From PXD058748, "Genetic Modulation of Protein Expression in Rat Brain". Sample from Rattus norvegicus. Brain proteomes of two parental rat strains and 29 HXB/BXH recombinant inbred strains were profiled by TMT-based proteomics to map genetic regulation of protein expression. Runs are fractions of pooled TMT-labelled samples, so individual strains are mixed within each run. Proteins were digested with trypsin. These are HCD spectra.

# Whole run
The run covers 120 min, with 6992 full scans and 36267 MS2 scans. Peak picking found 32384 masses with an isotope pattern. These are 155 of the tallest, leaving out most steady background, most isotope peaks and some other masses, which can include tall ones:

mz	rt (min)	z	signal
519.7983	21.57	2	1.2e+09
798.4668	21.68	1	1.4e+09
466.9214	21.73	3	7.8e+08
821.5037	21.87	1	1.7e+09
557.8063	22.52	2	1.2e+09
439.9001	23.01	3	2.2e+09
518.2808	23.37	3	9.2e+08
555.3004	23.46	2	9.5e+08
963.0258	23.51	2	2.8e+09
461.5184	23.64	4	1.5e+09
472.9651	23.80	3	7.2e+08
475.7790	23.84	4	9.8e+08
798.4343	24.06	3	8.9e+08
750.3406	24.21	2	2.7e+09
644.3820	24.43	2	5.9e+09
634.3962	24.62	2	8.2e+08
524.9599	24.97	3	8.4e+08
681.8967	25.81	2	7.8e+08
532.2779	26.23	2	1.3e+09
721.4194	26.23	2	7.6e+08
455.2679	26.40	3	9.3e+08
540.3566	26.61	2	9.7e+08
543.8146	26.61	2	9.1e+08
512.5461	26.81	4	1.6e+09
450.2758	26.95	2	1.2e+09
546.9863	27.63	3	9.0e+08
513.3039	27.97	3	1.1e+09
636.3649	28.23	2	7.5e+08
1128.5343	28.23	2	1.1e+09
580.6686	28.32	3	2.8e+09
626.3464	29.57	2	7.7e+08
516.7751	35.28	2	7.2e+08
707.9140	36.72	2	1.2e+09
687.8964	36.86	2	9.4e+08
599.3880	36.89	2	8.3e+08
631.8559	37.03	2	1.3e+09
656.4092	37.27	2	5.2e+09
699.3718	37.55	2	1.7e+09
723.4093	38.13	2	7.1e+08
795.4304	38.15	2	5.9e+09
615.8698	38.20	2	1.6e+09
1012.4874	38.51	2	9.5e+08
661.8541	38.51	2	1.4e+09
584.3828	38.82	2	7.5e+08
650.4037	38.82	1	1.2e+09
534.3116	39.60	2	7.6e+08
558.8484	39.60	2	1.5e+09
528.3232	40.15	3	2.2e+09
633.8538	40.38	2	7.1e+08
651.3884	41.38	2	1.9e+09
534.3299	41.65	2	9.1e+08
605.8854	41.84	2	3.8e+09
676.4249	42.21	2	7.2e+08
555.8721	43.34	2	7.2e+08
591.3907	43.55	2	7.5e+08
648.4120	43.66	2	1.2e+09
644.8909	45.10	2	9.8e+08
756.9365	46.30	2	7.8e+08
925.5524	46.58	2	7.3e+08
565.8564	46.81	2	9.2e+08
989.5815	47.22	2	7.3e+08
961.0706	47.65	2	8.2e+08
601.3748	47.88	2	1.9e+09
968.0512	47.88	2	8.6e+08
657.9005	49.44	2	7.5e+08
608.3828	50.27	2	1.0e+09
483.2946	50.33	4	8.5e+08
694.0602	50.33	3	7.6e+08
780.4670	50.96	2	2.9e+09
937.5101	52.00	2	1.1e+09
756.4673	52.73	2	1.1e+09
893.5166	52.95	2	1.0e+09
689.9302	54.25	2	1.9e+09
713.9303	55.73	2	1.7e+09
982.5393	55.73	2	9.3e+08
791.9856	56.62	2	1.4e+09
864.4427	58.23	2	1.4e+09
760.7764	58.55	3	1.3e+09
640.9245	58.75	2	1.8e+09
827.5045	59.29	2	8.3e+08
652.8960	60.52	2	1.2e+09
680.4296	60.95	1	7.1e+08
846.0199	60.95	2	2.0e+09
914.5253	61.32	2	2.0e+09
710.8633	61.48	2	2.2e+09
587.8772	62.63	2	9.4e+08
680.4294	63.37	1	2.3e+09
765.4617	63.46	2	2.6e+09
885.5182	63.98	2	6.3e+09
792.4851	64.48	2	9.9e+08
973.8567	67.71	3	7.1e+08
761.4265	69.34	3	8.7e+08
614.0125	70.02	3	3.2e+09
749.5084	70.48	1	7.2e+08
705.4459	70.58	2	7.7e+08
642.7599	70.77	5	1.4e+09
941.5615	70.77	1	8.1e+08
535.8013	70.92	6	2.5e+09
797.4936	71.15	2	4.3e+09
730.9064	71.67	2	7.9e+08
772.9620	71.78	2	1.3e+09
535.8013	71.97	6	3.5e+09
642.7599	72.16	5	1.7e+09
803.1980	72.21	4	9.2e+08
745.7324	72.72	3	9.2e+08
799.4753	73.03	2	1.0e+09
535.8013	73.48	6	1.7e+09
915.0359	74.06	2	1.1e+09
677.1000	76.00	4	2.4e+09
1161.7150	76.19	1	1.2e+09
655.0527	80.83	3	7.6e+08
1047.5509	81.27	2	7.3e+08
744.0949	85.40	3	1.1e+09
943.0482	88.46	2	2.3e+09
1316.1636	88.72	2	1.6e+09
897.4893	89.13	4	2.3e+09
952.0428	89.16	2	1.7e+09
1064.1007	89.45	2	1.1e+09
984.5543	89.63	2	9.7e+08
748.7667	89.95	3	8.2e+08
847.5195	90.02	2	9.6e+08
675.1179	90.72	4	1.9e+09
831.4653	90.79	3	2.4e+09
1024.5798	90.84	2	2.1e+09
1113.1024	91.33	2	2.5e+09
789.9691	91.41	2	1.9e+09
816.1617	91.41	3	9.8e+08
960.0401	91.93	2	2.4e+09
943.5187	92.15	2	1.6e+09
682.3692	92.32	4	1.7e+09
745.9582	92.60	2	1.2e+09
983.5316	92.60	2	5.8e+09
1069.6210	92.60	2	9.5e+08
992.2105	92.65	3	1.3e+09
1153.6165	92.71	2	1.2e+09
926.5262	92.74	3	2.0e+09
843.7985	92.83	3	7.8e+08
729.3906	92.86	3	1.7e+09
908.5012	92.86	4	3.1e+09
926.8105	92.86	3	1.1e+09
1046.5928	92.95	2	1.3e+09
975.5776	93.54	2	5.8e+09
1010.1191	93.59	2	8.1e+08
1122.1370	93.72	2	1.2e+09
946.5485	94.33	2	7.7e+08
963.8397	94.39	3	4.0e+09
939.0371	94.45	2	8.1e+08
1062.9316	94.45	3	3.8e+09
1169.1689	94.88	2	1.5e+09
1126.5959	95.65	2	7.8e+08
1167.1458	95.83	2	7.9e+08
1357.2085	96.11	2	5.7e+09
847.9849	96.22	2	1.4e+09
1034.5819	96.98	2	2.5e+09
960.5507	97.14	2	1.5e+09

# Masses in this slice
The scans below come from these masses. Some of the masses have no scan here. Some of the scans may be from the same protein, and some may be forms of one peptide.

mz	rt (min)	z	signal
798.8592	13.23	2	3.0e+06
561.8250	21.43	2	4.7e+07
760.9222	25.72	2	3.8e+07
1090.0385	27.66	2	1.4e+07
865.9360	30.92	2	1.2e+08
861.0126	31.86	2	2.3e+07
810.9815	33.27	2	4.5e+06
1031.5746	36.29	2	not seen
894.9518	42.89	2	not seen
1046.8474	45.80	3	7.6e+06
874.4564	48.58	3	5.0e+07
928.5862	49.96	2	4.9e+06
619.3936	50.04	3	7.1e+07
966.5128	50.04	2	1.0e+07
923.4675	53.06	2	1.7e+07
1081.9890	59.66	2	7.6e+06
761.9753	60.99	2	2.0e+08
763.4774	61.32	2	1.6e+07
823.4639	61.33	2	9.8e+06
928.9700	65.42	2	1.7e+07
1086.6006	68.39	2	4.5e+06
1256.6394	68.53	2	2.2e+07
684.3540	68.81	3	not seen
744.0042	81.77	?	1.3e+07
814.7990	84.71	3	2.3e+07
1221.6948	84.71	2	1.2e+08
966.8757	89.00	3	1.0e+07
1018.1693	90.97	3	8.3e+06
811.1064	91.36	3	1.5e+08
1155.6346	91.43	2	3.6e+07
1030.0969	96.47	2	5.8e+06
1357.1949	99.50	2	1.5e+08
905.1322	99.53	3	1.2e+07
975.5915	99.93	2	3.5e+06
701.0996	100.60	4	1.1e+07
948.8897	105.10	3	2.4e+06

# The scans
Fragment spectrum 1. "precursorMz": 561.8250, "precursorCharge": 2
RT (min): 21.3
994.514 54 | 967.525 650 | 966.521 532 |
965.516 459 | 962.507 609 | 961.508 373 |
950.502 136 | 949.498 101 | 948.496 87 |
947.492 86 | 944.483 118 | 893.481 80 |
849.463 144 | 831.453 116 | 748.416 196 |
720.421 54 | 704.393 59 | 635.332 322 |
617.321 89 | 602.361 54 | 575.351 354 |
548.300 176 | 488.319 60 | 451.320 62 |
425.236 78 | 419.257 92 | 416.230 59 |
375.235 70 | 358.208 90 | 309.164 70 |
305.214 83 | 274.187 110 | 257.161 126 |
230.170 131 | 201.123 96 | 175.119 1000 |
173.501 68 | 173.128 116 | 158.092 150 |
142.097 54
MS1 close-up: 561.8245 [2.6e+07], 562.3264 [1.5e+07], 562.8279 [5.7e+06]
Candidates:
  [TMTpro]-NESLTVR	high, 99%
From: Nuclear mitotic apparatus protein 1 (Numa1, F1LW91)
Peak assignments:
y1 175.12
y2 274.19
y3 375.24
y4 488.32
y5 575.35
y6 704.39
b1 419.26
b2 548.30
b3 635.33
b4 748.42
b5 849.46
y1-17 158.09
y2-17 257.16
y3-17 358.21
b3-18 617.32
b5-18 831.45
a4 720.42
int(SL-28) 173.13
int(SL) 201.12
whole tag 305.21

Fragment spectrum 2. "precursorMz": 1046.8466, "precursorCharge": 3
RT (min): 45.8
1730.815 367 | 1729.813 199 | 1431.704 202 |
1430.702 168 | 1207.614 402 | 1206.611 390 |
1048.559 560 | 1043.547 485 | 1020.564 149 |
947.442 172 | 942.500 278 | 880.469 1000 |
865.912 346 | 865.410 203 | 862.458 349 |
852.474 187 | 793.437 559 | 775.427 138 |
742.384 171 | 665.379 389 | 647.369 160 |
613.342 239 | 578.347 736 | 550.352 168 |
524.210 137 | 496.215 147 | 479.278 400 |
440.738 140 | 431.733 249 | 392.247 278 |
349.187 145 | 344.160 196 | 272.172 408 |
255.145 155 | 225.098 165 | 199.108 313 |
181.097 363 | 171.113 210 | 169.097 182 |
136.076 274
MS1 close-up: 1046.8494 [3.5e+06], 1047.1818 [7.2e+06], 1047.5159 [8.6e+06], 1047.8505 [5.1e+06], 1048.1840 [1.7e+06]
Candidates:
  [TMTpro]-SSVSQSPAPTYPSDSHYTSLEQNVPR	high, 99%
From: Protein bassoon (Bsn, O88778)
Peak assignments:
y2 272.17
y5 613.34
y6 742.38
y8 942.50
y9 1043.55
y10 1206.61
y12 1430.70
y15 1729.81
y15^2+ 865.41
b1 392.25
b2 479.28
b3 578.35
b4 665.38
b5 793.44
b6 880.47
b8 1048.56
y2-17 255.15
b4-18 647.37
b5-18 775.43
b6-18 862.46
a3 550.35
a6 852.47
a8 1020.56
int(PA) 169.10
int(PT-28) 171.11
int(PT-18) 181.10
int(PT) 199.11
int(SH) 225.10
int(PSDSH) 524.21
imm Y 136.08
y15^2+ iso1 865.91
y10 iso1 1207.61
y12 iso1 1431.70
y15 iso1 1730.82

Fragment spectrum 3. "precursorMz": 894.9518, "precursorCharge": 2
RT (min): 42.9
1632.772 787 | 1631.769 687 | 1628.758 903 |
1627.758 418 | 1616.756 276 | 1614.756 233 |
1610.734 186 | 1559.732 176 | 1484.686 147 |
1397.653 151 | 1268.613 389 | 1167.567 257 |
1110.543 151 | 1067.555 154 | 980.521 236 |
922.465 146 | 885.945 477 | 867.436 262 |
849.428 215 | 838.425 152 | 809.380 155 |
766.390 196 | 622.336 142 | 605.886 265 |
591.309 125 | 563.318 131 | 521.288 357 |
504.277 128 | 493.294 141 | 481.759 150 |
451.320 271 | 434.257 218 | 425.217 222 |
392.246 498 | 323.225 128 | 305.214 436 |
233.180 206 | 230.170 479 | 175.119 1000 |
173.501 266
Candidates:
  [TMTpro]-SETGSTISMSSLER	high, 99%
From: Adhesion G protein-coupled receptor B3 (Adgrb3, D4A831)
Peak assignments:
y1 175.12
y4 504.28
y5 591.31
y7 809.38
y8 922.47
y10 1110.54
y11 1167.57
y12 1268.61
y13 1397.65
b1 392.25
b2 521.29
b3 622.34
b5 766.39
b6 867.44
b7 980.52
b8 1067.56
b6-18 849.43
a2 493.29
parent-18^2+ 885.95
whole tag 305.21

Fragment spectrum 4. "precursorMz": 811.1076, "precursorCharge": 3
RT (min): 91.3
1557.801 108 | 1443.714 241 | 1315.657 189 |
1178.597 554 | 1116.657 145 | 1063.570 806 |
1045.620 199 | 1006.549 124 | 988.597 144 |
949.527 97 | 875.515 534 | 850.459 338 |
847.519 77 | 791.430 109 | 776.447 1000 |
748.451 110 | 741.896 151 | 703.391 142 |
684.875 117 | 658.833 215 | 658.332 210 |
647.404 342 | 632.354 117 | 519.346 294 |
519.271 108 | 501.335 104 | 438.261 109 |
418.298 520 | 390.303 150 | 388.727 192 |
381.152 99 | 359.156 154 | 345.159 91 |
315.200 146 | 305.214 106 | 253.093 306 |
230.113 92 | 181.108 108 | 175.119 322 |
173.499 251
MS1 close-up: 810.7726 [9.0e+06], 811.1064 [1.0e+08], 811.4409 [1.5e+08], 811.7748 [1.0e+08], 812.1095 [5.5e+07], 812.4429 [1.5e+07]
Candidates:
  [TMTpro]-ITQEVLGAHDGGVFALC[Carbamidomethyl]ALR	high, 99%
From: EMAP like 2 (Eml2, A0A8L2QPN8)
Peak assignments:
y1 175.12
y4 519.27
y5 632.35
y6 703.39
y7 850.46
y8 949.53
y9 1006.55
y10 1063.57
y11 1178.60
y12 1315.66
y12^2+ 658.33
y14 1443.71
b1 418.30
b2 519.35
b3 647.40
b4 776.45
b5 875.52
b6 988.60
b7 1045.62
b8 1116.66
b10^2+ 684.88
b12^2+ 741.90
b13^2+ 791.43
b2-18 501.34
a1 390.30
a4 748.45
a5 847.52
int(TQ) 230.11
int(HD) 253.09
int(ALC[Carbamidomethyl]) 345.16
int(TQE) 359.16
int(GAHD) 381.15
whole tag 305.21
y12^2+ iso1 658.83

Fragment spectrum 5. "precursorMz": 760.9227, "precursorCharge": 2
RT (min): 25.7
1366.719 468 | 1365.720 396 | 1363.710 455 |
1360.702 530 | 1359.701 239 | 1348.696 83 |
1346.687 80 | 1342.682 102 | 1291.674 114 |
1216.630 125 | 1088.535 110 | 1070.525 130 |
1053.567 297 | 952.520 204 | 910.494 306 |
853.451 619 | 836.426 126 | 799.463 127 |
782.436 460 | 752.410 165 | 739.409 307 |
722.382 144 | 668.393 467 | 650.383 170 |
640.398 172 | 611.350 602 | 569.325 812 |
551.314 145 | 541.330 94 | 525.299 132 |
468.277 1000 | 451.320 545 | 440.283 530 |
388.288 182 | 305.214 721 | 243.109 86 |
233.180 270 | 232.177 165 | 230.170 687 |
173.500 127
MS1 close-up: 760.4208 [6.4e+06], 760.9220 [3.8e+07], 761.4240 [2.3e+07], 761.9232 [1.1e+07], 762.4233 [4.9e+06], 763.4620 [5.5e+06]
Candidates:
  [TMTpro]-YTVNQC[Carbamidomethyl]K[TMTpro]	high, 99%
From: Ceruloplasmin (Cp, P13635)
Peak assignments:
y1 451.32
y2 611.35
y3 739.41
y4 853.45
y5 952.52
y6 1053.57
b1 468.28
b2 569.33
b3 668.39
b4 782.44
b5 910.49
b6 1070.53
y3-17 722.38
y4-17 836.43
b2-18 551.31
b3-18 650.38
a1 440.28
a2 541.33
a3 640.40
parent-17^2+ 752.41
int(NQ) 243.11
whole tag 305.21

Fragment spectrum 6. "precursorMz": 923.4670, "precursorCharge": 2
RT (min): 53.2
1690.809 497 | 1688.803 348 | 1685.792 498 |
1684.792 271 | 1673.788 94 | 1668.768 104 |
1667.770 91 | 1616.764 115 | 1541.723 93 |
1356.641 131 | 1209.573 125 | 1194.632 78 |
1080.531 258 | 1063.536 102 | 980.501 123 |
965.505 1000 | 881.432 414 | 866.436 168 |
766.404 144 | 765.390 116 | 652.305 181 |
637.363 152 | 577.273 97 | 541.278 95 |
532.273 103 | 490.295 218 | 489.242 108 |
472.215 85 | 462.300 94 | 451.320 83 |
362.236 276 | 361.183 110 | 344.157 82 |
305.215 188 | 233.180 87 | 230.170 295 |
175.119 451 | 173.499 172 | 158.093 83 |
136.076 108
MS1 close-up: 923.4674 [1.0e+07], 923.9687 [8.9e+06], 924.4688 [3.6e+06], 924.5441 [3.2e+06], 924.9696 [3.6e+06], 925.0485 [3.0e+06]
Candidates:
  [TMTpro]-GQFEDVTLYQGER	high, 99%
From: Ceruloplasmin (Cp, P13635)
Peak assignments:
y1 175.12
y3 361.18
y4 489.24
y5 652.31
y6 765.39
y7 866.44
y8 965.51
y9 1080.53
y10 1209.57
y11 1356.64
b1 362.24
b2 490.30
b3 637.36
b4 766.40
b5 881.43
b6 980.50
b8 1194.63
y1-17 158.09
y3-17 344.16
y4-17 472.22
b7-18 1063.54
a2 462.30
imm Y 136.08
whole tag 305.22

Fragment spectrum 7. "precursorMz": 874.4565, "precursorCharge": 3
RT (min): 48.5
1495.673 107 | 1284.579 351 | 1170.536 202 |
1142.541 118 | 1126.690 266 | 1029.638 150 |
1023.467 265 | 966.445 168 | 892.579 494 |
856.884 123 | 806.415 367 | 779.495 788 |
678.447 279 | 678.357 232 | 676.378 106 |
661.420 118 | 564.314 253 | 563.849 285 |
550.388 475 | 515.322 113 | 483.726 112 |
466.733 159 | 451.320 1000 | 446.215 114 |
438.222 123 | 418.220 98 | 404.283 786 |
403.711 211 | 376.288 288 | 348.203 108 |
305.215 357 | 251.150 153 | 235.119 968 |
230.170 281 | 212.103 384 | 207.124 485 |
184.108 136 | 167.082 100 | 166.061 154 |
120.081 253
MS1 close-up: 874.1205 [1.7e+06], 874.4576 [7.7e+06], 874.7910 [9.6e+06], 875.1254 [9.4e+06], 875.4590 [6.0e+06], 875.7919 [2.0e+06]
Candidates:
  [TMTpro]-VC[Carbamidomethyl]NQC[Carbamidomethyl]GFNPNPHLTQVK[TMTpro]	high, 99%
From: Protein bassoon (Bsn, O88778)
Peak assignments:
y1 451.32
y2 550.39
y3 678.45
y4 779.50
y5 892.58
y6 1029.64
y6^2+ 515.32
y7 1126.69
y7^2+ 563.85
b1 404.28
b2 564.31
b3 678.36
b4 806.42
b5 966.45
b6 1023.47
b7 1170.54
b8 1284.58
b10 1495.67
y3-17 661.42
b12-17^2+ 856.88
a1 376.29
a7 1142.54
int(NP-28) 184.11
int(PH-28) 207.12
int(NP) 212.10
int(PH) 235.12
int(HL) 251.15
int(PHL) 348.20
int(PNPH) 446.22
int(PHLTQV) 676.38
imm F 120.08
whole tag 305.22

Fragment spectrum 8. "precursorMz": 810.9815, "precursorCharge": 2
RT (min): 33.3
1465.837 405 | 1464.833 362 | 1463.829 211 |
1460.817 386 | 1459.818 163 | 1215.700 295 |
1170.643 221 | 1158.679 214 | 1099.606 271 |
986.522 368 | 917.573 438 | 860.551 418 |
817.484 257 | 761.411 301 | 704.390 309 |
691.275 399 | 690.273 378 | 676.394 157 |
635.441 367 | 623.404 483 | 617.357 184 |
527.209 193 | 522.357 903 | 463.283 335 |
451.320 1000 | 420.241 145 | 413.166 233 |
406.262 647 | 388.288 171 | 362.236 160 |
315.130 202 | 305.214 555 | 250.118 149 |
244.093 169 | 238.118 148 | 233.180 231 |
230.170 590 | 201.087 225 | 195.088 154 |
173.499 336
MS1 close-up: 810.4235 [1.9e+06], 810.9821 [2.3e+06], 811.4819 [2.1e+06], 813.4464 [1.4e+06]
Candidates:
  [TMTpro]-TGPGSGPGALAK[TMTpro]	high, 99%
From: Protein bassoon (Bsn, O88778)
Peak assignments:
y1 451.32
y2 522.36
y3 635.44
y6 860.55
y7 917.57
y10 1158.68
y11 1215.70
b1 406.26
b2 463.28
b4 617.36
b5 704.39
b6 761.41
b9 986.52
b10 1099.61
b11 1170.64
a5 676.39
whole tag 305.21

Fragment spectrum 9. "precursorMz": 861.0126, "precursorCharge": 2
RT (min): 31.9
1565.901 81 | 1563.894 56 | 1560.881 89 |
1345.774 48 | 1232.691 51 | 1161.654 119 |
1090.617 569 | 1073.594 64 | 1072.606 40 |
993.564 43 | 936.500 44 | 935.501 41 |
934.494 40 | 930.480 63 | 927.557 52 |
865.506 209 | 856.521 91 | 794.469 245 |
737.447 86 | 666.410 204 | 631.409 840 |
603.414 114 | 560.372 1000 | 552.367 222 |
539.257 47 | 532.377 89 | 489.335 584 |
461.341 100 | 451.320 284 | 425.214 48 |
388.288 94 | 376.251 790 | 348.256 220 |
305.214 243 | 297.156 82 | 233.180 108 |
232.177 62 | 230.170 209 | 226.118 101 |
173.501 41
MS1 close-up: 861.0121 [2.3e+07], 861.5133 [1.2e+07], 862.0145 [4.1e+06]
Candidates:
  [TMTpro]-ALAAPQAGANTK[TMTpro]	high, 99%
From: Zinc finger C2HC domain-containing protein 1A (Zc2hc1a, A0A8I6AU51)
Peak assignments:
y1 451.32
y2 552.37
y3 666.41
y4 737.45
y5 794.47
y6 865.51
y7 993.56
y8 1090.62
y9 1161.65
y10 1232.69
y11 1345.77
b1 376.25
b2 489.34
b3 560.37
b4 631.41
b6 856.52
b7 927.56
y8-18 1072.61
y8-17 1073.59
a1 348.26
a2 461.34
a3 532.38
a4 603.41
int(PQ) 226.12
int(APQ) 297.16
int(PQAGA) 425.21
int(PQAGAN) 539.26
whole tag 305.21

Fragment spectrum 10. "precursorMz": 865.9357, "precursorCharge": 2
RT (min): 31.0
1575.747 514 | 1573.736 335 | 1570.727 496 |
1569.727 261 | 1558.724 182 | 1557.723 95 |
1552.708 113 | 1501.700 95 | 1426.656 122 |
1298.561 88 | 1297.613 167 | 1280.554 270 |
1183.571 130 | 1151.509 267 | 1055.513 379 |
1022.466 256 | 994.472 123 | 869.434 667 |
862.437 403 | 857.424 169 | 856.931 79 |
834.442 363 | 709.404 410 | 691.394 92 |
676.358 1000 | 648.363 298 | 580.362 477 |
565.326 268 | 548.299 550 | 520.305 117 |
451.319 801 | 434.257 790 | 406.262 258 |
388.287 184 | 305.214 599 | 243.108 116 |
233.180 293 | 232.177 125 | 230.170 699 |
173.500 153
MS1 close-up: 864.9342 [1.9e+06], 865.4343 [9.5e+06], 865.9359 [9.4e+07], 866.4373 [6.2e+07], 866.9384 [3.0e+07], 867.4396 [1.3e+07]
Candidates:
  [TMTpro]-ENQWC[Carbamidomethyl]EEK[TMTpro]	high, 99%
From: S-phase kinase-associated protein 1 (Skp1, Q6PEC4)
Peak assignments:
y1 451.32
y2 580.36
y3 709.40
y4 869.43
y5 1055.51
y6 1183.57
y7 1297.61
b1 434.26
b2 548.30
b3 676.36
b4 862.44
b5 1022.47
b6 1151.51
b7 1280.55
y3-18 691.39
a1 406.26
a2 520.31
a3 648.36
a4 834.44
a5 994.47
parent-18^2+ 856.93
parent-17^2+ 857.42
int(NQ) 243.11
whole tag 305.21

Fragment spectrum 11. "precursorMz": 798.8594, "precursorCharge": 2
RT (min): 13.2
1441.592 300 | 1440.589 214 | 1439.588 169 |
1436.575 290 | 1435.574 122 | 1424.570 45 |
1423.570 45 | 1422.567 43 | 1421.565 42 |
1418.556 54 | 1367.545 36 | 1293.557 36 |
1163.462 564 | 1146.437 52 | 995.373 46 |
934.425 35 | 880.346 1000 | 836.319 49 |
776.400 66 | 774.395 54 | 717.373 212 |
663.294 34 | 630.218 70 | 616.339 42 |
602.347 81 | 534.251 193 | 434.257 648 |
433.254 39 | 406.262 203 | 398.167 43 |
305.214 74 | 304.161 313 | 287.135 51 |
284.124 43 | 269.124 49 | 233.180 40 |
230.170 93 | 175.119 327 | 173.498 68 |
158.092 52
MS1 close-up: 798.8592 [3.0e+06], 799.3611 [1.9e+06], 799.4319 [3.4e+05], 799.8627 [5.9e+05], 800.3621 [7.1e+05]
Candidates:
  [TMTpro]-EPADGC[Carbamidomethyl]ETEER	high, 99%
From: KIAA0930 homolog (Kiaa0930, A0ABK0L637)
Peak assignments:
y1 175.12
y2 304.16
y4 534.25
y5 663.29
y7 880.35
y8 995.37
y10 1163.46
b1 434.26
b3 602.35
b4 717.37
b5 774.40
b6 934.43
b9 1293.56
y1-17 158.09
y2-17 287.14
y10-17 1146.44
a1 406.26
int(PAD) 284.12
int(PADGC[Carbamidomethyl]E) 630.22
whole tag 305.21

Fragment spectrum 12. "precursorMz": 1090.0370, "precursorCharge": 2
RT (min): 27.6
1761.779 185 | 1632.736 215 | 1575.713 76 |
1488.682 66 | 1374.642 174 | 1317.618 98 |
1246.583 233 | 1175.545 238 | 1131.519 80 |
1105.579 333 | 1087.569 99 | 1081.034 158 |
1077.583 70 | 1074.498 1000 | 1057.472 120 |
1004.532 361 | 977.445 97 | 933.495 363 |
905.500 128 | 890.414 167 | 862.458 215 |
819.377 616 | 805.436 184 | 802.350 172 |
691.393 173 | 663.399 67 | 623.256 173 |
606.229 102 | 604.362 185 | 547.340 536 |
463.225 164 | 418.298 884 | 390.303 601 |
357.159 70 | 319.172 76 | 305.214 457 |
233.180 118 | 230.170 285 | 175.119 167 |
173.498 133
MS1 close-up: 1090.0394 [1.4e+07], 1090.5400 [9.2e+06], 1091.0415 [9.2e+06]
Candidates:
  [TMTpro]-IEGSNGAATPSAPVC[Carbamidomethyl]GSGSR	high, 99%
From: SRC kinase signaling inhibitor 1 (Srcin1, Q9QXY2)
Peak assignments:
y1 175.12
y3 319.17
y5 463.23
y6 623.26
y8 819.38
y9 890.41
y10 977.45
y11 1074.50
y12 1175.55
y13 1246.58
y14 1317.62
y15 1374.64
y16 1488.68
y17 1575.71
y18 1632.74
y19 1761.78
b1 418.30
b2 547.34
b3 604.36
b4 691.39
b5 805.44
b6 862.46
b7 933.50
b8 1004.53
b9 1105.58
y6-17 606.23
y8-17 802.35
y11-17 1057.47
b9-18 1087.57
a1 390.30
a4 663.40
a7 905.50
a9 1077.58
parent-18^2+ 1081.03
int(PVC[Carbamidomethyl]) 357.16
whole tag 305.21

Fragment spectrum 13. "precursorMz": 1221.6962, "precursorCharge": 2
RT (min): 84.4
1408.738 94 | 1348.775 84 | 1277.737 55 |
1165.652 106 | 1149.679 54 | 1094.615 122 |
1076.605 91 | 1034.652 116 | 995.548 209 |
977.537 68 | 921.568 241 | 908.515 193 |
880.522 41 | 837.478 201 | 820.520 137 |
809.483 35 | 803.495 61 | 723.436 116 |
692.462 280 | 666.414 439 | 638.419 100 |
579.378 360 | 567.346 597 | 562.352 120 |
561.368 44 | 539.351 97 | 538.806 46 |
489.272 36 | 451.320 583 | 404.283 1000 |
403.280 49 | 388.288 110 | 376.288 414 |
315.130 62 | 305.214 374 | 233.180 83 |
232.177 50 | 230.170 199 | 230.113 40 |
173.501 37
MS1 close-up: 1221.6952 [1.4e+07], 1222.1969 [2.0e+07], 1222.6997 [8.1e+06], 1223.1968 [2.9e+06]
Candidates:
  [TMTpro]-VYVGNASVAQDITQLQK[TMTpro]	high, 99%
From: Dual specificity protein phosphatase (Dusp3, A0ABK0LDS2)
Peak assignments:
y1 451.32
y2 579.38
y3 692.46
y4 820.52
y5 921.57
y6 1034.65
y7 1149.68
y8 1277.74
y9 1348.78
b1 404.28
b2 567.35
b3 666.41
b4 723.44
b5 837.48
b6 908.52
b7 995.55
b8 1094.62
b9 1165.65
b11 1408.74
y2-18 561.37
y2-17 562.35
y4-17 803.50
b7-18 977.54
b8-18 1076.61
a1 376.29
a2 539.35
a3 638.42
a5 809.48
a6 880.52
int(TQ) 230.11
int(AQD) 315.13
whole tag 305.21

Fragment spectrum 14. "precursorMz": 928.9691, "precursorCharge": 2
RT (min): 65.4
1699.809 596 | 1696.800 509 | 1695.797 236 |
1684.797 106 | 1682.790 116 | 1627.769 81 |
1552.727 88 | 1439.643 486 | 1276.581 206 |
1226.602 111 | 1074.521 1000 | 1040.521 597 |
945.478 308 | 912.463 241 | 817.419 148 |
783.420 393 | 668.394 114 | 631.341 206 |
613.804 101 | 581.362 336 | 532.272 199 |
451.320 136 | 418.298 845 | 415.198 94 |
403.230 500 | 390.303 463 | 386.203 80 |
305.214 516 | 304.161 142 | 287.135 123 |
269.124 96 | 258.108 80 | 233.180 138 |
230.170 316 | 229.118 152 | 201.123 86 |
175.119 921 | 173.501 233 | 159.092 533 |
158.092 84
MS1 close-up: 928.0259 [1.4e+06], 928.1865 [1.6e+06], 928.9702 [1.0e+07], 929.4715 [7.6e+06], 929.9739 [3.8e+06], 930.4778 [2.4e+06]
Candidates:
  [TMTpro]-LYSDEQWVEVER	high, 99%
From: Copine-6 (Cpne6, A6KH05)
Peak assignments:
y1 175.12
y2 304.16
y3 403.23
y4 532.27
y5 631.34
y6 817.42
y7 945.48
y8 1074.52
y10 1276.58
y11 1439.64
b1 418.30
b2 581.36
b3 668.39
b4 783.42
b5 912.46
b6 1040.52
b7 1226.60
y1-17 158.09
y2-17 287.14
y3-17 386.20
a1 390.30
int(VE-28) 201.12
int(VE) 229.12
int(EQ) 258.11
int(WVE) 415.20
imm W 159.09
whole tag 305.21

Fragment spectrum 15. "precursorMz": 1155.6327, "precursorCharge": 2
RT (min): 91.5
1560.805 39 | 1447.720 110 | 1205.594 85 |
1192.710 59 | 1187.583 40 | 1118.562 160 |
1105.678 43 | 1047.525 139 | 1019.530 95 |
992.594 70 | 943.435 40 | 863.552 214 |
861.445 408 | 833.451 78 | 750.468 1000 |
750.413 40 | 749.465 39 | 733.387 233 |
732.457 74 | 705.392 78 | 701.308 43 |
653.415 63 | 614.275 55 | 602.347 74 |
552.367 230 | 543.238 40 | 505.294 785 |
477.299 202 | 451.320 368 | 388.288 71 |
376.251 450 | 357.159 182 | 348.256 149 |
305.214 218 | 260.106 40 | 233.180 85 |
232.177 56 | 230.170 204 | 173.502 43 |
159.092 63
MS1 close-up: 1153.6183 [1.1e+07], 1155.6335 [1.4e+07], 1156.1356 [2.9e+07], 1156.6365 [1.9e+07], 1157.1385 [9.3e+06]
Candidates:
  [TMTpro]-AEPMQWASLELPTTK[TMTpro]	high, 99%
From: Cysteine and histidine-rich domain-containing protein 1 (Chordc1, D4A4T9)
Peak assignments:
y1 451.32
y2 552.37
y3 653.42
y4 750.47
y5 863.55
y6 992.59
y7 1105.68
y8 1192.71
b1 376.25
b2 505.29
b3 602.35
b4 733.39
b5 861.45
b6 1047.53
b7 1118.56
b8 1205.59
b10 1447.72
b11 1560.81
y4-18 732.46
b8-18 1187.58
a1 348.26
a2 477.30
a4 705.39
a5 833.45
a6 1019.53
int(MQ) 260.11
int(PMQ) 357.16
int(PMQW) 543.24
int(PMQWA) 614.28
int(PMQWAS) 701.31
imm W 159.09
whole tag 305.21

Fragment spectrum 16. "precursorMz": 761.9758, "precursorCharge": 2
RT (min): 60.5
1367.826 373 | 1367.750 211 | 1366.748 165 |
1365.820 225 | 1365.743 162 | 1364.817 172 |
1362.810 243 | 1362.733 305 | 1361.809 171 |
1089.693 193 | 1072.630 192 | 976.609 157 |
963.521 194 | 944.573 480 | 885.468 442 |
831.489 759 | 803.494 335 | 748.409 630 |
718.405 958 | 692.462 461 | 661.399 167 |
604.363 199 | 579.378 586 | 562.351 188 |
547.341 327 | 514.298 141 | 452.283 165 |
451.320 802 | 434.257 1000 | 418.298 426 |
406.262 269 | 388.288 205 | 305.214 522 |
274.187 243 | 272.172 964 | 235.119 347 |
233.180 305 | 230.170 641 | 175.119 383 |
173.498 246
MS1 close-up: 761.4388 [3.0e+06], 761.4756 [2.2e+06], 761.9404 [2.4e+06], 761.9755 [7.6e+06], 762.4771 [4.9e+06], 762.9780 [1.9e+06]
Candidates:
  [TMTpro]-ELGNIIQK[TMTpro]	high, 99%
From: Methionine aminopeptidase (Metap1, D3ZE72)
Peak assignments:
y1 451.32
y2 579.38
y3 692.46
y6 976.61
y7 1089.69
b1 434.26
b2 547.34
b3 604.36
b4 718.41
b5 831.49
b6 944.57
b7 1072.63
y2-17 562.35
a1 406.26
a5 803.49
whole tag 305.21

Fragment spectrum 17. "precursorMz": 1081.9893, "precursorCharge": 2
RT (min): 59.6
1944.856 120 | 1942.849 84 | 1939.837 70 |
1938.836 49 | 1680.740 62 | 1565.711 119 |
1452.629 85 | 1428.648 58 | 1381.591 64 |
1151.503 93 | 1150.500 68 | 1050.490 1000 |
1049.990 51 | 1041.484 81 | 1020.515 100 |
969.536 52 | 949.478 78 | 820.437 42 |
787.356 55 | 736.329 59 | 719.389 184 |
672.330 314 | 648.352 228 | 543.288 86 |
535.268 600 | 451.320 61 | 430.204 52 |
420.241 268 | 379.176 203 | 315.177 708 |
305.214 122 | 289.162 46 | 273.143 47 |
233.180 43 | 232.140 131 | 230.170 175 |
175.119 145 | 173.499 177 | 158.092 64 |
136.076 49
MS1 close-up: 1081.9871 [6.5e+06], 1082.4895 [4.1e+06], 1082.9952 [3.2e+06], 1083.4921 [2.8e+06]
Candidates:
  [TMTpro]-DDIATEAYEDELDM[Oxidation]GR	high, 99%
From: Metabotropic glycine receptor (Gpr158, D4A6L0)
Peak assignments:
y1 175.12
y2 232.14
y3 379.18
y6 736.33
b1 420.24
b2 535.27
b3 648.35
b4 719.39
b5 820.44
b6 949.48
b7 1020.52
y1-17 158.09
y3-64 315.18
y4-64 430.20
y5-64 543.29
y6-64 672.33
y7-64 787.36
y10-64 1150.50
parent-64^2+ 1049.99
imm Y 136.08
whole tag 305.21
y10-64 iso1 1151.50

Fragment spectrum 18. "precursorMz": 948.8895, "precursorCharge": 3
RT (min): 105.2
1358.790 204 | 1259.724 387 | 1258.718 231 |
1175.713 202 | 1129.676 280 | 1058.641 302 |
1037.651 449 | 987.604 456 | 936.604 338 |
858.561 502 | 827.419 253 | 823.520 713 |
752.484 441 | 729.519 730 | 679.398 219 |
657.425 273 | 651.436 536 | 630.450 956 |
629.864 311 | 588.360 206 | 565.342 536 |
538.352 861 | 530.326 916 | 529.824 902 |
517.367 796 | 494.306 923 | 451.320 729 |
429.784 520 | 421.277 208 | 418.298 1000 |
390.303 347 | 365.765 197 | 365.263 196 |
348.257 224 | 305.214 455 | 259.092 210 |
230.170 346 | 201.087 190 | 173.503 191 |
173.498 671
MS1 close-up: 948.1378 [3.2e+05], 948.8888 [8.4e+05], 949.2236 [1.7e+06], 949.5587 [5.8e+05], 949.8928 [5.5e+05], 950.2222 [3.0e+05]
Candidates:
  [TMTpro]-IVIVEEAAEVLEAHTIATLSK[TMTpro]	high, 99%
From: NFX1-type zinc finger-containing protein 1 (Znfx1, Q7TP99)
Peak assignments:
y1 451.32
y2 538.35
y3 651.44
y4 752.48
y5 823.52
y6 936.60
y7 1037.65
b1 418.30
b2 517.37
b3 630.45
b4 729.52
b5 858.56
b6 987.60
b7 1058.64
b8 1129.68
b9 1258.72
a1 390.30
int(EA) 201.09
int(EE) 259.09
whole tag 305.21

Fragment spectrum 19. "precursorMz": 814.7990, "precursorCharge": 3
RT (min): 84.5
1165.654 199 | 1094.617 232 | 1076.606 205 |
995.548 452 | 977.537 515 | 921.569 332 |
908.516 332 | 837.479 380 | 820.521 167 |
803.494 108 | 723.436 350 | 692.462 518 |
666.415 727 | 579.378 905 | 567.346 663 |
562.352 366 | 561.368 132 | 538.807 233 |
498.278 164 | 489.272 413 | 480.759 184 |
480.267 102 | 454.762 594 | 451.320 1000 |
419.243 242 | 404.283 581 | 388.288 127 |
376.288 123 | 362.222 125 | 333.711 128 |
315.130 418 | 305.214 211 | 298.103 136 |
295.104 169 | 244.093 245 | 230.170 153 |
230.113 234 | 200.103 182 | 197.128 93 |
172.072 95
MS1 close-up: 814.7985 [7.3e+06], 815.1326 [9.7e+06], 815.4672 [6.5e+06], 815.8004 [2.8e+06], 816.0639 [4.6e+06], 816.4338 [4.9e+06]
The same neutral mass as scan 13, at another charge and at about the same time. Shared peaks include scan 13's b7, b8, b9, y1, y2, y3, y4 and y5.
Candidates:
  [TMTpro]-VYVGNASVAQDITQLQK[TMTpro]	high, 99%
From: Dual specificity protein phosphatase (Dusp3, A0ABK0LDS2)
Peak assignments:
y1 451.32
y2 579.38
y3 692.46
y4 820.52
y5 921.57
b1 404.28
b2 567.35
b3 666.42
b4 723.44
b5 837.48
b6 908.52
b7 995.55
b8 1094.62
b9 1165.65
y2-18 561.37
y2-17 562.35
y4-17 803.49
b7-18 977.54
b8-18 1076.61
a1 376.29
int(GN) 172.07
int(AQ) 200.10
int(TQ) 230.11
int(QD) 244.09
int(AQD) 315.13
whole tag 305.21

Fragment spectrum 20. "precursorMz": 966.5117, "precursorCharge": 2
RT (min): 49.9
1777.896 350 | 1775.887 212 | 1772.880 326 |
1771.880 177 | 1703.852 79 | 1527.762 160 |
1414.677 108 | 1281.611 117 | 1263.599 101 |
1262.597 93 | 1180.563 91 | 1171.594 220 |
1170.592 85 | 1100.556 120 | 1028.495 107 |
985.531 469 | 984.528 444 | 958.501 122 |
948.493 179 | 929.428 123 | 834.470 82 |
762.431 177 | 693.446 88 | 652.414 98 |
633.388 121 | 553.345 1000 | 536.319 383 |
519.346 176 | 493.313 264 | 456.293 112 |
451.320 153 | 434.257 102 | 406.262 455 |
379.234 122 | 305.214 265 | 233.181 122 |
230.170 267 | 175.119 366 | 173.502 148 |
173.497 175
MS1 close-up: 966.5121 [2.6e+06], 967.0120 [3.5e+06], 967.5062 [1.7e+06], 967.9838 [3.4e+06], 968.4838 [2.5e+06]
Candidates:
  [TMTpro]-TLNEADC[Carbamidomethyl]ATVPPAIR	high, 99%
From: Succinate dehydrogenase [ubiquinone] flavoprotein subunit, mitochondrial (Sdha, Q920L2)
Peak assignments:
y1 175.12
y4 456.29
y5 553.35
y6 652.41
y9 984.53
y11 1170.59
b1 406.26
b2 519.35
b3 633.39
b4 762.43
b6 948.49
y5-17 536.32
b9-18 1262.60
int(PPAI) 379.23
whole tag 305.21
y9 iso1 985.53
b9-18 iso1 1263.60

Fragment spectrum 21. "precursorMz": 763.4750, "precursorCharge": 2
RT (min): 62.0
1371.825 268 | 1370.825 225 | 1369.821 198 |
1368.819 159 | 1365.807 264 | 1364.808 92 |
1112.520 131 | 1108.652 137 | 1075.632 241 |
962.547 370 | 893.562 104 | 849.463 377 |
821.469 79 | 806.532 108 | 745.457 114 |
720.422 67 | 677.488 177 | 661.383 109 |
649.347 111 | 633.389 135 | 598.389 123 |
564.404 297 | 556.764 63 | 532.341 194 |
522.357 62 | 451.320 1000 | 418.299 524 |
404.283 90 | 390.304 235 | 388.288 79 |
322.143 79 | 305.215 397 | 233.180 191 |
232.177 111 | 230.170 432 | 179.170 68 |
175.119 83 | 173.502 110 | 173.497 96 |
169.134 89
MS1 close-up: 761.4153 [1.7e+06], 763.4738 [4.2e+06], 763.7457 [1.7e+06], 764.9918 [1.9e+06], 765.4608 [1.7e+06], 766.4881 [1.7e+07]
Candidates:
  [TMTpro]-LNTSELIK[TMTpro]	high, 99%
From: H(+)/Cl(-) exchange transporter 3 (Clcn3, P51792)
Peak assignments:
y1 451.32
y2 564.40
y3 677.49
y4 806.53
y5 893.56
y7 1108.65
b1 418.30
b2 532.34
b3 633.39
b4 720.42
b5 849.46
b6 962.55
b7 1075.63
a1 390.30
a5 821.47
whole tag 305.22

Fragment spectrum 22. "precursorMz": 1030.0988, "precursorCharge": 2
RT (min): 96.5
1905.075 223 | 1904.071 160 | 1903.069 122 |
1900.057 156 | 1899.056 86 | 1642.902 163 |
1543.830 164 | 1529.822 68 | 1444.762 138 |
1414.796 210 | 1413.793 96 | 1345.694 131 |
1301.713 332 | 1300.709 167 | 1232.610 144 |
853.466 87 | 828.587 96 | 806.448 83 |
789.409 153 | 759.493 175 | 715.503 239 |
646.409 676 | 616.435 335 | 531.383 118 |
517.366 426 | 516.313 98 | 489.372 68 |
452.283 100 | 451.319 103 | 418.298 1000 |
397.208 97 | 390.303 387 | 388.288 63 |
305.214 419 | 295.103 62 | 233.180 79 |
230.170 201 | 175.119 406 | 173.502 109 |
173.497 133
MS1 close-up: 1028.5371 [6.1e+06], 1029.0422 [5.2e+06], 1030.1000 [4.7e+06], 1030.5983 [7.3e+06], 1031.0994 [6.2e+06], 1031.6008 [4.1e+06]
Candidates:
  [TMTpro]-LLDIPGLEVTVVTTER	fairly high, 90%
From: Phosphopantothenoylcysteine decarboxylase (Ppcdc, A0A8I6A6H7)
Peak assignments:
y1 175.12
y12 1300.71
y13 1413.79
b1 418.30
b2 531.38
b3 646.41
b4 759.49
a1 390.30
int(PGLE) 397.21
whole tag 305.21

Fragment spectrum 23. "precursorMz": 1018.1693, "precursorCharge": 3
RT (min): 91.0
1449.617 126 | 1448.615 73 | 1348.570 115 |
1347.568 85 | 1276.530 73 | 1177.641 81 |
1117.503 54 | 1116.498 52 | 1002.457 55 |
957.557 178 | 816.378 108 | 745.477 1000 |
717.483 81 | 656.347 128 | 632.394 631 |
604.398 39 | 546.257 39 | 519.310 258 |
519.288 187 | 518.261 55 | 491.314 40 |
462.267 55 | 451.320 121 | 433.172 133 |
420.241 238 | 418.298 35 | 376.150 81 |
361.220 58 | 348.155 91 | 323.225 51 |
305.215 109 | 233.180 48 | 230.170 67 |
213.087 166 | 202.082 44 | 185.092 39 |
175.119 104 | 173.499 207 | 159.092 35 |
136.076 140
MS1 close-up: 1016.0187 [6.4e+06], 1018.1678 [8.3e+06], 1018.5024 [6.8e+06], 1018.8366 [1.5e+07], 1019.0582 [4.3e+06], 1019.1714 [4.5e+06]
Candidates:
  [TMTpro]-DVLLPDYGLSNLTAC[Carbamidomethyl]NWC[Carbamidomethyl]HGTSVR	high, 99%
From: Deubiquitinating protein VCPIP1 (Vcpip1, Q8CF97)
Peak assignments:
y1 175.12
y3 361.22
y4 462.27
y5 519.29
y6 656.35
y7 816.38
y8 1002.46
y9 1116.50
y10 1276.53
y11 1347.57
y12 1448.62
b1 420.24
b2 519.31
b3 632.39
b4 745.48
b6 957.56
b8 1177.64
a2 491.31
a3 604.40
a4 717.48
int(PD-28) 185.09
int(SN) 202.08
int(PD) 213.09
int(PDY) 376.15
int(PDYG) 433.17
int(PDYGL) 546.26
imm Y 136.08
imm W 159.09
whole tag 305.22
y9 iso1 1117.50
y11 iso1 1348.57
y12 iso1 1449.62

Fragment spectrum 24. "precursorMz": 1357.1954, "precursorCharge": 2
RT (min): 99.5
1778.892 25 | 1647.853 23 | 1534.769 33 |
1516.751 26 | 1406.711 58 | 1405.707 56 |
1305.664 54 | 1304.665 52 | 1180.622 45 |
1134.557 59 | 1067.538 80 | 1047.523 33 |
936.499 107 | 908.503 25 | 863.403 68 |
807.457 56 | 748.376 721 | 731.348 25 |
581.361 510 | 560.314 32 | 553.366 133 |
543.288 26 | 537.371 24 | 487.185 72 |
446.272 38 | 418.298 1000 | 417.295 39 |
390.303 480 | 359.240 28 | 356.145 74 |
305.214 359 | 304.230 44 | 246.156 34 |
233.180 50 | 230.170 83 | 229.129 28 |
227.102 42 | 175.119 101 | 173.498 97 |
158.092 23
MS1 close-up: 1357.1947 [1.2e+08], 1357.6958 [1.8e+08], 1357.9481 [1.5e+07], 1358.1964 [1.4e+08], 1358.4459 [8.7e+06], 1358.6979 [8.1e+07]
Candidates:
  [TMTpro]-IYPEEMIQTGISAIDGMNSIAR	high, 99%
From: V-type proton ATPase subunit B, brain isoform (Atp6v1b2, P62815)
Peak assignments:
y1 175.12
y2 246.16
y3 359.24
y4 446.27
y5 560.31
y7 748.38
y8 863.40
y10 1047.52
y11 1134.56
y13 1304.67
y14 1405.71
b1 418.30
b2 581.36
b4 807.46
b5 936.50
b6 1067.54
b7 1180.62
y1-17 158.09
y2-17 229.13
y5-17 543.29
y7-17 731.35
y15-17 1516.75
a1 390.30
a2 553.37
a5 908.50
int(PE) 227.10
int(PEE) 356.15
int(PEEM) 487.19
whole tag 305.21
y13 iso1 1305.66
y14 iso1 1406.71

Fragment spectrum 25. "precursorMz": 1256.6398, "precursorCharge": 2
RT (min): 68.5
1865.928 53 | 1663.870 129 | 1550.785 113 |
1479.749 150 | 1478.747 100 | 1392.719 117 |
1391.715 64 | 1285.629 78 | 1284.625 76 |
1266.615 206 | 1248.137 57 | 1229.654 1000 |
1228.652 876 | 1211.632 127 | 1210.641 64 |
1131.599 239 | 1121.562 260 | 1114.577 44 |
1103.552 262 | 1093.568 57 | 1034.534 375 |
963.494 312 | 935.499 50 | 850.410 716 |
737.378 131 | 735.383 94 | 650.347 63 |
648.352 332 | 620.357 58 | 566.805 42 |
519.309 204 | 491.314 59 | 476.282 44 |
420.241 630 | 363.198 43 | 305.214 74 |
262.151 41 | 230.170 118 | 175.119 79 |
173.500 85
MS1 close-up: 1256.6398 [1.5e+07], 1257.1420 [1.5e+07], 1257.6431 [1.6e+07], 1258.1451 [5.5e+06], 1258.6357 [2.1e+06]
Candidates:
  [TMTpro]-DVESDLASYPPPTVSSSLTSR	high, 99%
From: Protein bassoon (Bsn, O88778)
Peak assignments:
y1 175.12
y2 262.15
y3 363.20
y4 476.28
y6 650.35
y7 737.38
y11 1131.60
y12 1228.65
y13 1391.72
b1 420.24
b2 519.31
b3 648.35
b4 735.38
b5 850.41
b6 963.49
b7 1034.53
b8 1121.56
b9 1284.63
y11-17 1114.58
y12-18 1210.64
y12-17 1211.63
b8-18 1103.55
b9-18 1266.62
a2 491.31
a3 620.36
a6 935.50
a8 1093.57
parent-17^2+ 1248.14
whole tag 305.21
y12 iso1 1229.65
b9 iso1 1285.63

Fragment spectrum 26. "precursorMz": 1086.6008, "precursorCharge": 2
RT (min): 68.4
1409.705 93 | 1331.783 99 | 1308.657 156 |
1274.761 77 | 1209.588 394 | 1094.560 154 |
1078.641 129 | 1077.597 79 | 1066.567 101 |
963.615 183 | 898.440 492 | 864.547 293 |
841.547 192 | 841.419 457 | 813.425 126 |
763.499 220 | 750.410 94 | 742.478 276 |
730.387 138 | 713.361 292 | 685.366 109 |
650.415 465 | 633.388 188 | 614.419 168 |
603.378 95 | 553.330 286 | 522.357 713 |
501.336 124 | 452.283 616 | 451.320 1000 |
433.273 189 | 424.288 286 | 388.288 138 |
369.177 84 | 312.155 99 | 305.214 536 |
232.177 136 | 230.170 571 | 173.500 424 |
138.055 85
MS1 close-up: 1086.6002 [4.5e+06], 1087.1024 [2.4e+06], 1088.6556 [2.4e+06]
Candidates:
  [TMTpro]-FTC[Carbamidomethyl]QGPVDVTIQAK[TMTpro]	high, 99%
From: Slit guidance ligand 2 (Slit2, A0A8I6A6K5)
Peak assignments:
y1 451.32
y2 522.36
y3 650.42
y4 763.50
y5 864.55
y6 963.62
y7 1078.64
y9 1274.76
y10 1331.78
b1 452.28
b2 553.33
b3 713.36
b4 841.42
b5 898.44
b7 1094.56
b8 1209.59
b9 1308.66
b10 1409.71
y3-17 633.39
a1 424.29
a3 685.37
a4 813.43
a7 1066.57
parent-18^2+ 1077.60
int(PVD) 312.16
int(GPVD) 369.18
whole tag 305.21

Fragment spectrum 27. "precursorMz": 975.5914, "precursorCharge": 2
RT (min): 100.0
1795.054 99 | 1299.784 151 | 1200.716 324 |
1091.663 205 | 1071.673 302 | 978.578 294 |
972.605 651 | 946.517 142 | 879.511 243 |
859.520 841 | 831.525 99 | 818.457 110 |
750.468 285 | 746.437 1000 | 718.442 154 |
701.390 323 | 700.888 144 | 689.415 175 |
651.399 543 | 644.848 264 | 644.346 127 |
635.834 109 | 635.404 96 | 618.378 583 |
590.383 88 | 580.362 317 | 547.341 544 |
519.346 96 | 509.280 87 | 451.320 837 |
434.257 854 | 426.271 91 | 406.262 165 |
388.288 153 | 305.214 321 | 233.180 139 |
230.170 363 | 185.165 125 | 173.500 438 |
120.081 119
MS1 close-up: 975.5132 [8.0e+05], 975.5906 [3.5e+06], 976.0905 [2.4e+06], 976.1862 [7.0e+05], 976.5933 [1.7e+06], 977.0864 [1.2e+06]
Candidates:
  [TMTpro]-ELAQLLVEVAEK[TMTpro]	high, 99%
From: Apolipoprotein N (Apon, A6KSB3)
Peak assignments:
y1 451.32
y2 580.36
y3 651.40
y4 750.47
y5 879.51
y6 978.58
y7 1091.66
b1 434.26
b2 547.34
b3 618.38
b4 746.44
b5 859.52
b6 972.61
b7 1071.67
b8 1200.72
b9 1299.78
a1 406.26
a2 519.35
a3 590.38
a4 718.44
a5 831.53
int(LAQL) 426.27
whole tag 305.21

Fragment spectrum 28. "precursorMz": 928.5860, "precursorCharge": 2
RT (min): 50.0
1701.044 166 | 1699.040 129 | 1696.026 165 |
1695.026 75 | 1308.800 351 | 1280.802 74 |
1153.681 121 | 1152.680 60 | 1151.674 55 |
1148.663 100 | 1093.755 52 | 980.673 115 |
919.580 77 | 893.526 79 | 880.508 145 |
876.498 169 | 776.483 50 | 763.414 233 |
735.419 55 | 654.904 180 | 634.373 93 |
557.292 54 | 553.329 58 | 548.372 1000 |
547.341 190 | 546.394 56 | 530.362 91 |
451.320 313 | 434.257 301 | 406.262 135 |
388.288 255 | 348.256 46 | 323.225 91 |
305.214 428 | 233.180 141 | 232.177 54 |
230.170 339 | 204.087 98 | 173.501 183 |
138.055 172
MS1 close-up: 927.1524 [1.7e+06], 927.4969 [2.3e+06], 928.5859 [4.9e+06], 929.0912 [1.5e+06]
Candidates:
  [TMTpro]-ELSELK[TMTpro]PK[TMTpro]	high, 99%
From: Cysteine and histidine-rich domain-containing protein 1 (Chordc1, D4A4T9)
Peak assignments:
y1 451.32
y2 548.37
y3 980.67
y4 1093.76
b1 434.26
b2 547.34
b3 634.37
b4 763.41
b5 876.50
b6 1308.80
b6^2+ 654.90
y2-18 530.36
a1 406.26
a4 735.42
a6 1280.80
parent-18^2+ 919.58
int(LK[TMTpro]) 546.39
whole tag 305.21

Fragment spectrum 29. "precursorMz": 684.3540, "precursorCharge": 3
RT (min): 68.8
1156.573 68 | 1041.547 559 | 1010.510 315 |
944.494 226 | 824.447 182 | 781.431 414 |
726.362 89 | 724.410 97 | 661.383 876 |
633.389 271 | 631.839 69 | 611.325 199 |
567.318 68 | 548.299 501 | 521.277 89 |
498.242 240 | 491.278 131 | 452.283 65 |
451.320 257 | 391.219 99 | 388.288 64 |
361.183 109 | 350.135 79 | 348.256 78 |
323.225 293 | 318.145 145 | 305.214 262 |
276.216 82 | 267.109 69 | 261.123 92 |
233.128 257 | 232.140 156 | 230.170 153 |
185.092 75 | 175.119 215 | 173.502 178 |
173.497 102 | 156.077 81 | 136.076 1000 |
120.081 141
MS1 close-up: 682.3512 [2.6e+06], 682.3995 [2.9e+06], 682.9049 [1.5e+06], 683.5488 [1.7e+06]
Candidates:
  [TMTpro]-GEGLYADPYGLLHEGR	high, 99%
From: SRC kinase signaling inhibitor 1 (Srcin1, Q9QXY2)
Peak assignments:
y1 175.12
y2 232.14
y3 361.18
y4 498.24
y5 611.33
y6 724.41
y7 781.43
y7^2+ 391.22
y8 944.49
y9 1041.55
y9^2+ 521.28
y10 1156.57
b2 491.28
b3 548.30
b4 661.38
b5 824.45
b7 1010.51
a4 633.39
int(PY-28) 233.13
int(PY) 261.12
int(HE) 267.11
int(PYG) 318.15
int(YAD) 350.14
imm Y 136.08
whole tag 305.21

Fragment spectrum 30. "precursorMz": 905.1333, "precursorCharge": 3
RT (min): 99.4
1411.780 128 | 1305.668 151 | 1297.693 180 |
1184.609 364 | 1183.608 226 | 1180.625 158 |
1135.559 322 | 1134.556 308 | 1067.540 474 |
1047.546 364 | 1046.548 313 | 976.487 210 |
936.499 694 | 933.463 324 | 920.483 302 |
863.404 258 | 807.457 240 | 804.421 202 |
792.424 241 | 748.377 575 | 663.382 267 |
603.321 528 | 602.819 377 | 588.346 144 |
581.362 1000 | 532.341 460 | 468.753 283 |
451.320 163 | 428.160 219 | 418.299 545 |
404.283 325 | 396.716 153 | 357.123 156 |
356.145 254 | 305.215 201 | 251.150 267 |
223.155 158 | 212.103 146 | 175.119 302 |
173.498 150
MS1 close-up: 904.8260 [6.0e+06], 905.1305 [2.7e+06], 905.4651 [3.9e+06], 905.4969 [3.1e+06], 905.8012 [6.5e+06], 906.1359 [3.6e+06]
Same neutral mass as scan 24, in a different charge state and at about the same time. The peaks in common include scan 24's b4, b5, b6, b7, y1, y7, y8 and y11.
Candidates:
  [TMTpro]-IYPEEMIQTGISAIDGMNSIAR	high, 99%
From: V-type proton ATPase subunit B, brain isoform (Atp6v1b2, P62815)
Peak assignments:
y1 175.12
y7 748.38
y8 863.40
y9 976.49
y11 1134.56
b1 418.30
b2 581.36
b4 807.46
b5 936.50
b6 1067.54
b7 1180.63
int(PEE) 356.15
whole tag 305.22
y11 iso1 1135.56

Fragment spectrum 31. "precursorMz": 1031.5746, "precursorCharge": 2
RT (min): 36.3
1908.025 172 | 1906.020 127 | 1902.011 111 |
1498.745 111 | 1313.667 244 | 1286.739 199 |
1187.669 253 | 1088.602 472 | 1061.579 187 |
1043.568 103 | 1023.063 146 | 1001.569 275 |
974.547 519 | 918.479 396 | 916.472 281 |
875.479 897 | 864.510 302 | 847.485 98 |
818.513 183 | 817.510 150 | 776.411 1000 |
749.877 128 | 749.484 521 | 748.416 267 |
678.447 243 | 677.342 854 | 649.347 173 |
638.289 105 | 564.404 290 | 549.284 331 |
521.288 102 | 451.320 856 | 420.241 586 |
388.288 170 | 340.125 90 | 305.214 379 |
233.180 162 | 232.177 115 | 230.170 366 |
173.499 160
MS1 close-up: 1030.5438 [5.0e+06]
Candidates:
  [TMTpro]-DEQVVVSHDANLK[TMTpro]	high, 99%
From: Lysophospholipase D GDPD1 (Gdpd1, Q0VGK4)
Peak assignments:
y1 451.32
y2 564.40
y3 678.45
y4 749.48
y5 864.51
y6 1001.57
y7 1088.60
y8 1187.67
y9 1286.74
b1 420.24
b2 549.28
b3 677.34
b4 776.41
b5 875.48
b6 974.55
b7 1061.58
b9 1313.67
b11 1498.75
b11^2+ 749.88
y5-17 847.49
b7-18 1043.57
a2 521.29
a3 649.35
a4 748.42
parent-17^2+ 1023.06
int(SHD) 340.13
whole tag 305.21

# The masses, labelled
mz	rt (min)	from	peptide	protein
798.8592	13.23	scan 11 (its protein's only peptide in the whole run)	[TMTpro]-EPADGC[Carbamidomethyl]ETEER	KIAA0930 homolog (A0ABK0L637) (rests on one peptide)
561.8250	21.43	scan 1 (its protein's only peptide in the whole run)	[TMTpro]-NESLTVR	Numa1 (rests on one peptide)
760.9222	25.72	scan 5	[TMTpro]-YTVNQC[Carbamidomethyl]K[TMTpro]	Cp
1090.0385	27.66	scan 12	[TMTpro]-IEGSNGAATPSAPVC[Carbamidomethyl]GSGSR	Srcin1
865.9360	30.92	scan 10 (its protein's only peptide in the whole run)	[TMTpro]-ENQWC[Carbamidomethyl]EEK[TMTpro]	Skp1 (rests on one peptide)
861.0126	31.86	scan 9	[TMTpro]-ALAAPQAGANTK[TMTpro]	Zc2hc1a
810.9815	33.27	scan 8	[TMTpro]-TGPGSGPGALAK[TMTpro]	Bsn
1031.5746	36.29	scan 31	[TMTpro]-DEQVVVSHDANLK[TMTpro]	Gdpd1
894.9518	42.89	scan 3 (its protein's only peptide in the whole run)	[TMTpro]-SETGSTISMSSLER	Adgrb3 (rests on one peptide)
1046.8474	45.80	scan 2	[TMTpro]-SSVSQSPAPTYPSDSHYTSLEQNVPR	Bsn
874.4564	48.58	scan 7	[TMTpro]-VC[Carbamidomethyl]NQC[Carbamidomethyl]GFNPNPHLTQVK[TMTpro]	Bsn
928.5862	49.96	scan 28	[TMTpro]-ELSELK[TMTpro]PK[TMTpro]	Chordc1
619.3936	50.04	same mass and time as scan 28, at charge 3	[TMTpro]-ELSELK[TMTpro]PK[TMTpro]	Chordc1
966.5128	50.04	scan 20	[TMTpro]-TLNEADC[Carbamidomethyl]ATVPPAIR	Sdha
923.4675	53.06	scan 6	[TMTpro]-GQFEDVTLYQGER	Cp
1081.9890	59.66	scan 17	[TMTpro]-DDIATEAYEDELDM[Oxidation]GR	Gpr158
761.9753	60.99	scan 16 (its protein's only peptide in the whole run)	[TMTpro]-ELGNIIQK[TMTpro]	Metap1 (rests on one peptide)
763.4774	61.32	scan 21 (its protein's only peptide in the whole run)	[TMTpro]-LNTSELIK[TMTpro]	Clcn3 (rests on one peptide)
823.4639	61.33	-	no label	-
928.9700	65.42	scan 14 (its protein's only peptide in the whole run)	[TMTpro]-LYSDEQWVEVER	Cpne6 (rests on one peptide)
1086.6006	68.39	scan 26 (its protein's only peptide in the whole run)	[TMTpro]-FTC[Carbamidomethyl]QGPVDVTIQAK[TMTpro]	Slit2 (rests on one peptide)
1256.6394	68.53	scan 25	[TMTpro]-DVESDLASYPPPTVSSSLTSR	Bsn
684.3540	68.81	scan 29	[TMTpro]-GEGLYADPYGLLHEGR	Srcin1
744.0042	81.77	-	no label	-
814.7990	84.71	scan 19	[TMTpro]-VYVGNASVAQDITQLQK[TMTpro]	Dusp3
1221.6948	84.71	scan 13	[TMTpro]-VYVGNASVAQDITQLQK[TMTpro]	Dusp3
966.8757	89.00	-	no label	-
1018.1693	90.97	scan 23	[TMTpro]-DVLLPDYGLSNLTAC[Carbamidomethyl]NWC[Carbamidomethyl]HGTSVR	Vcpip1
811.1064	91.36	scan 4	[TMTpro]-ITQEVLGAHDGGVFALC[Carbamidomethyl]ALR	Eml2
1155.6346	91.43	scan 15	[TMTpro]-AEPMQWASLELPTTK[TMTpro]	Chordc1
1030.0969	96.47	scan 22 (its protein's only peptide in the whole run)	[TMTpro]-LLDIPGLEVTVVTTER	Ppcdc (rests on one peptide)
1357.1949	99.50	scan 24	[TMTpro]-IYPEEMIQTGISAIDGMNSIAR	Atp6v1b2
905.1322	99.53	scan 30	[TMTpro]-IYPEEMIQTGISAIDGMNSIAR	Atp6v1b2
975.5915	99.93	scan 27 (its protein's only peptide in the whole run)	[TMTpro]-ELAQLLVEVAEK[TMTpro]	Apon (rests on one peptide)
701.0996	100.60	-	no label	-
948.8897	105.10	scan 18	[TMTpro]-IVIVEEAAEVLEAHTIATLSK[TMTpro]	Znfx1

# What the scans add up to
- Scans 2, 7, 8 and 25: 4 peptides of Protein bassoon (Bsn, O88778). These scans cover residues 194-210, 417-428, 3198-3223 and 3375-3395 of its 3938 residues.
- Scans 5 and 6: 2 peptides of Ceruloplasmin (Cp, P13635). These scans cover residues 707-726 of its 1059 residues.
- Scans 12 and 29: 2 peptides of SRC kinase signaling inhibitor 1 (Srcin1, Q9QXY2). These scans cover residues 427-442 and 634-653 of its 1197 residues.
- Scans 15 and 28: 2 peptides of Cysteine and histidine-rich domain-containing protein 1 (Chordc1, D4A4T9). These scans cover residues 84-91 and 307-321 of its 331 residues.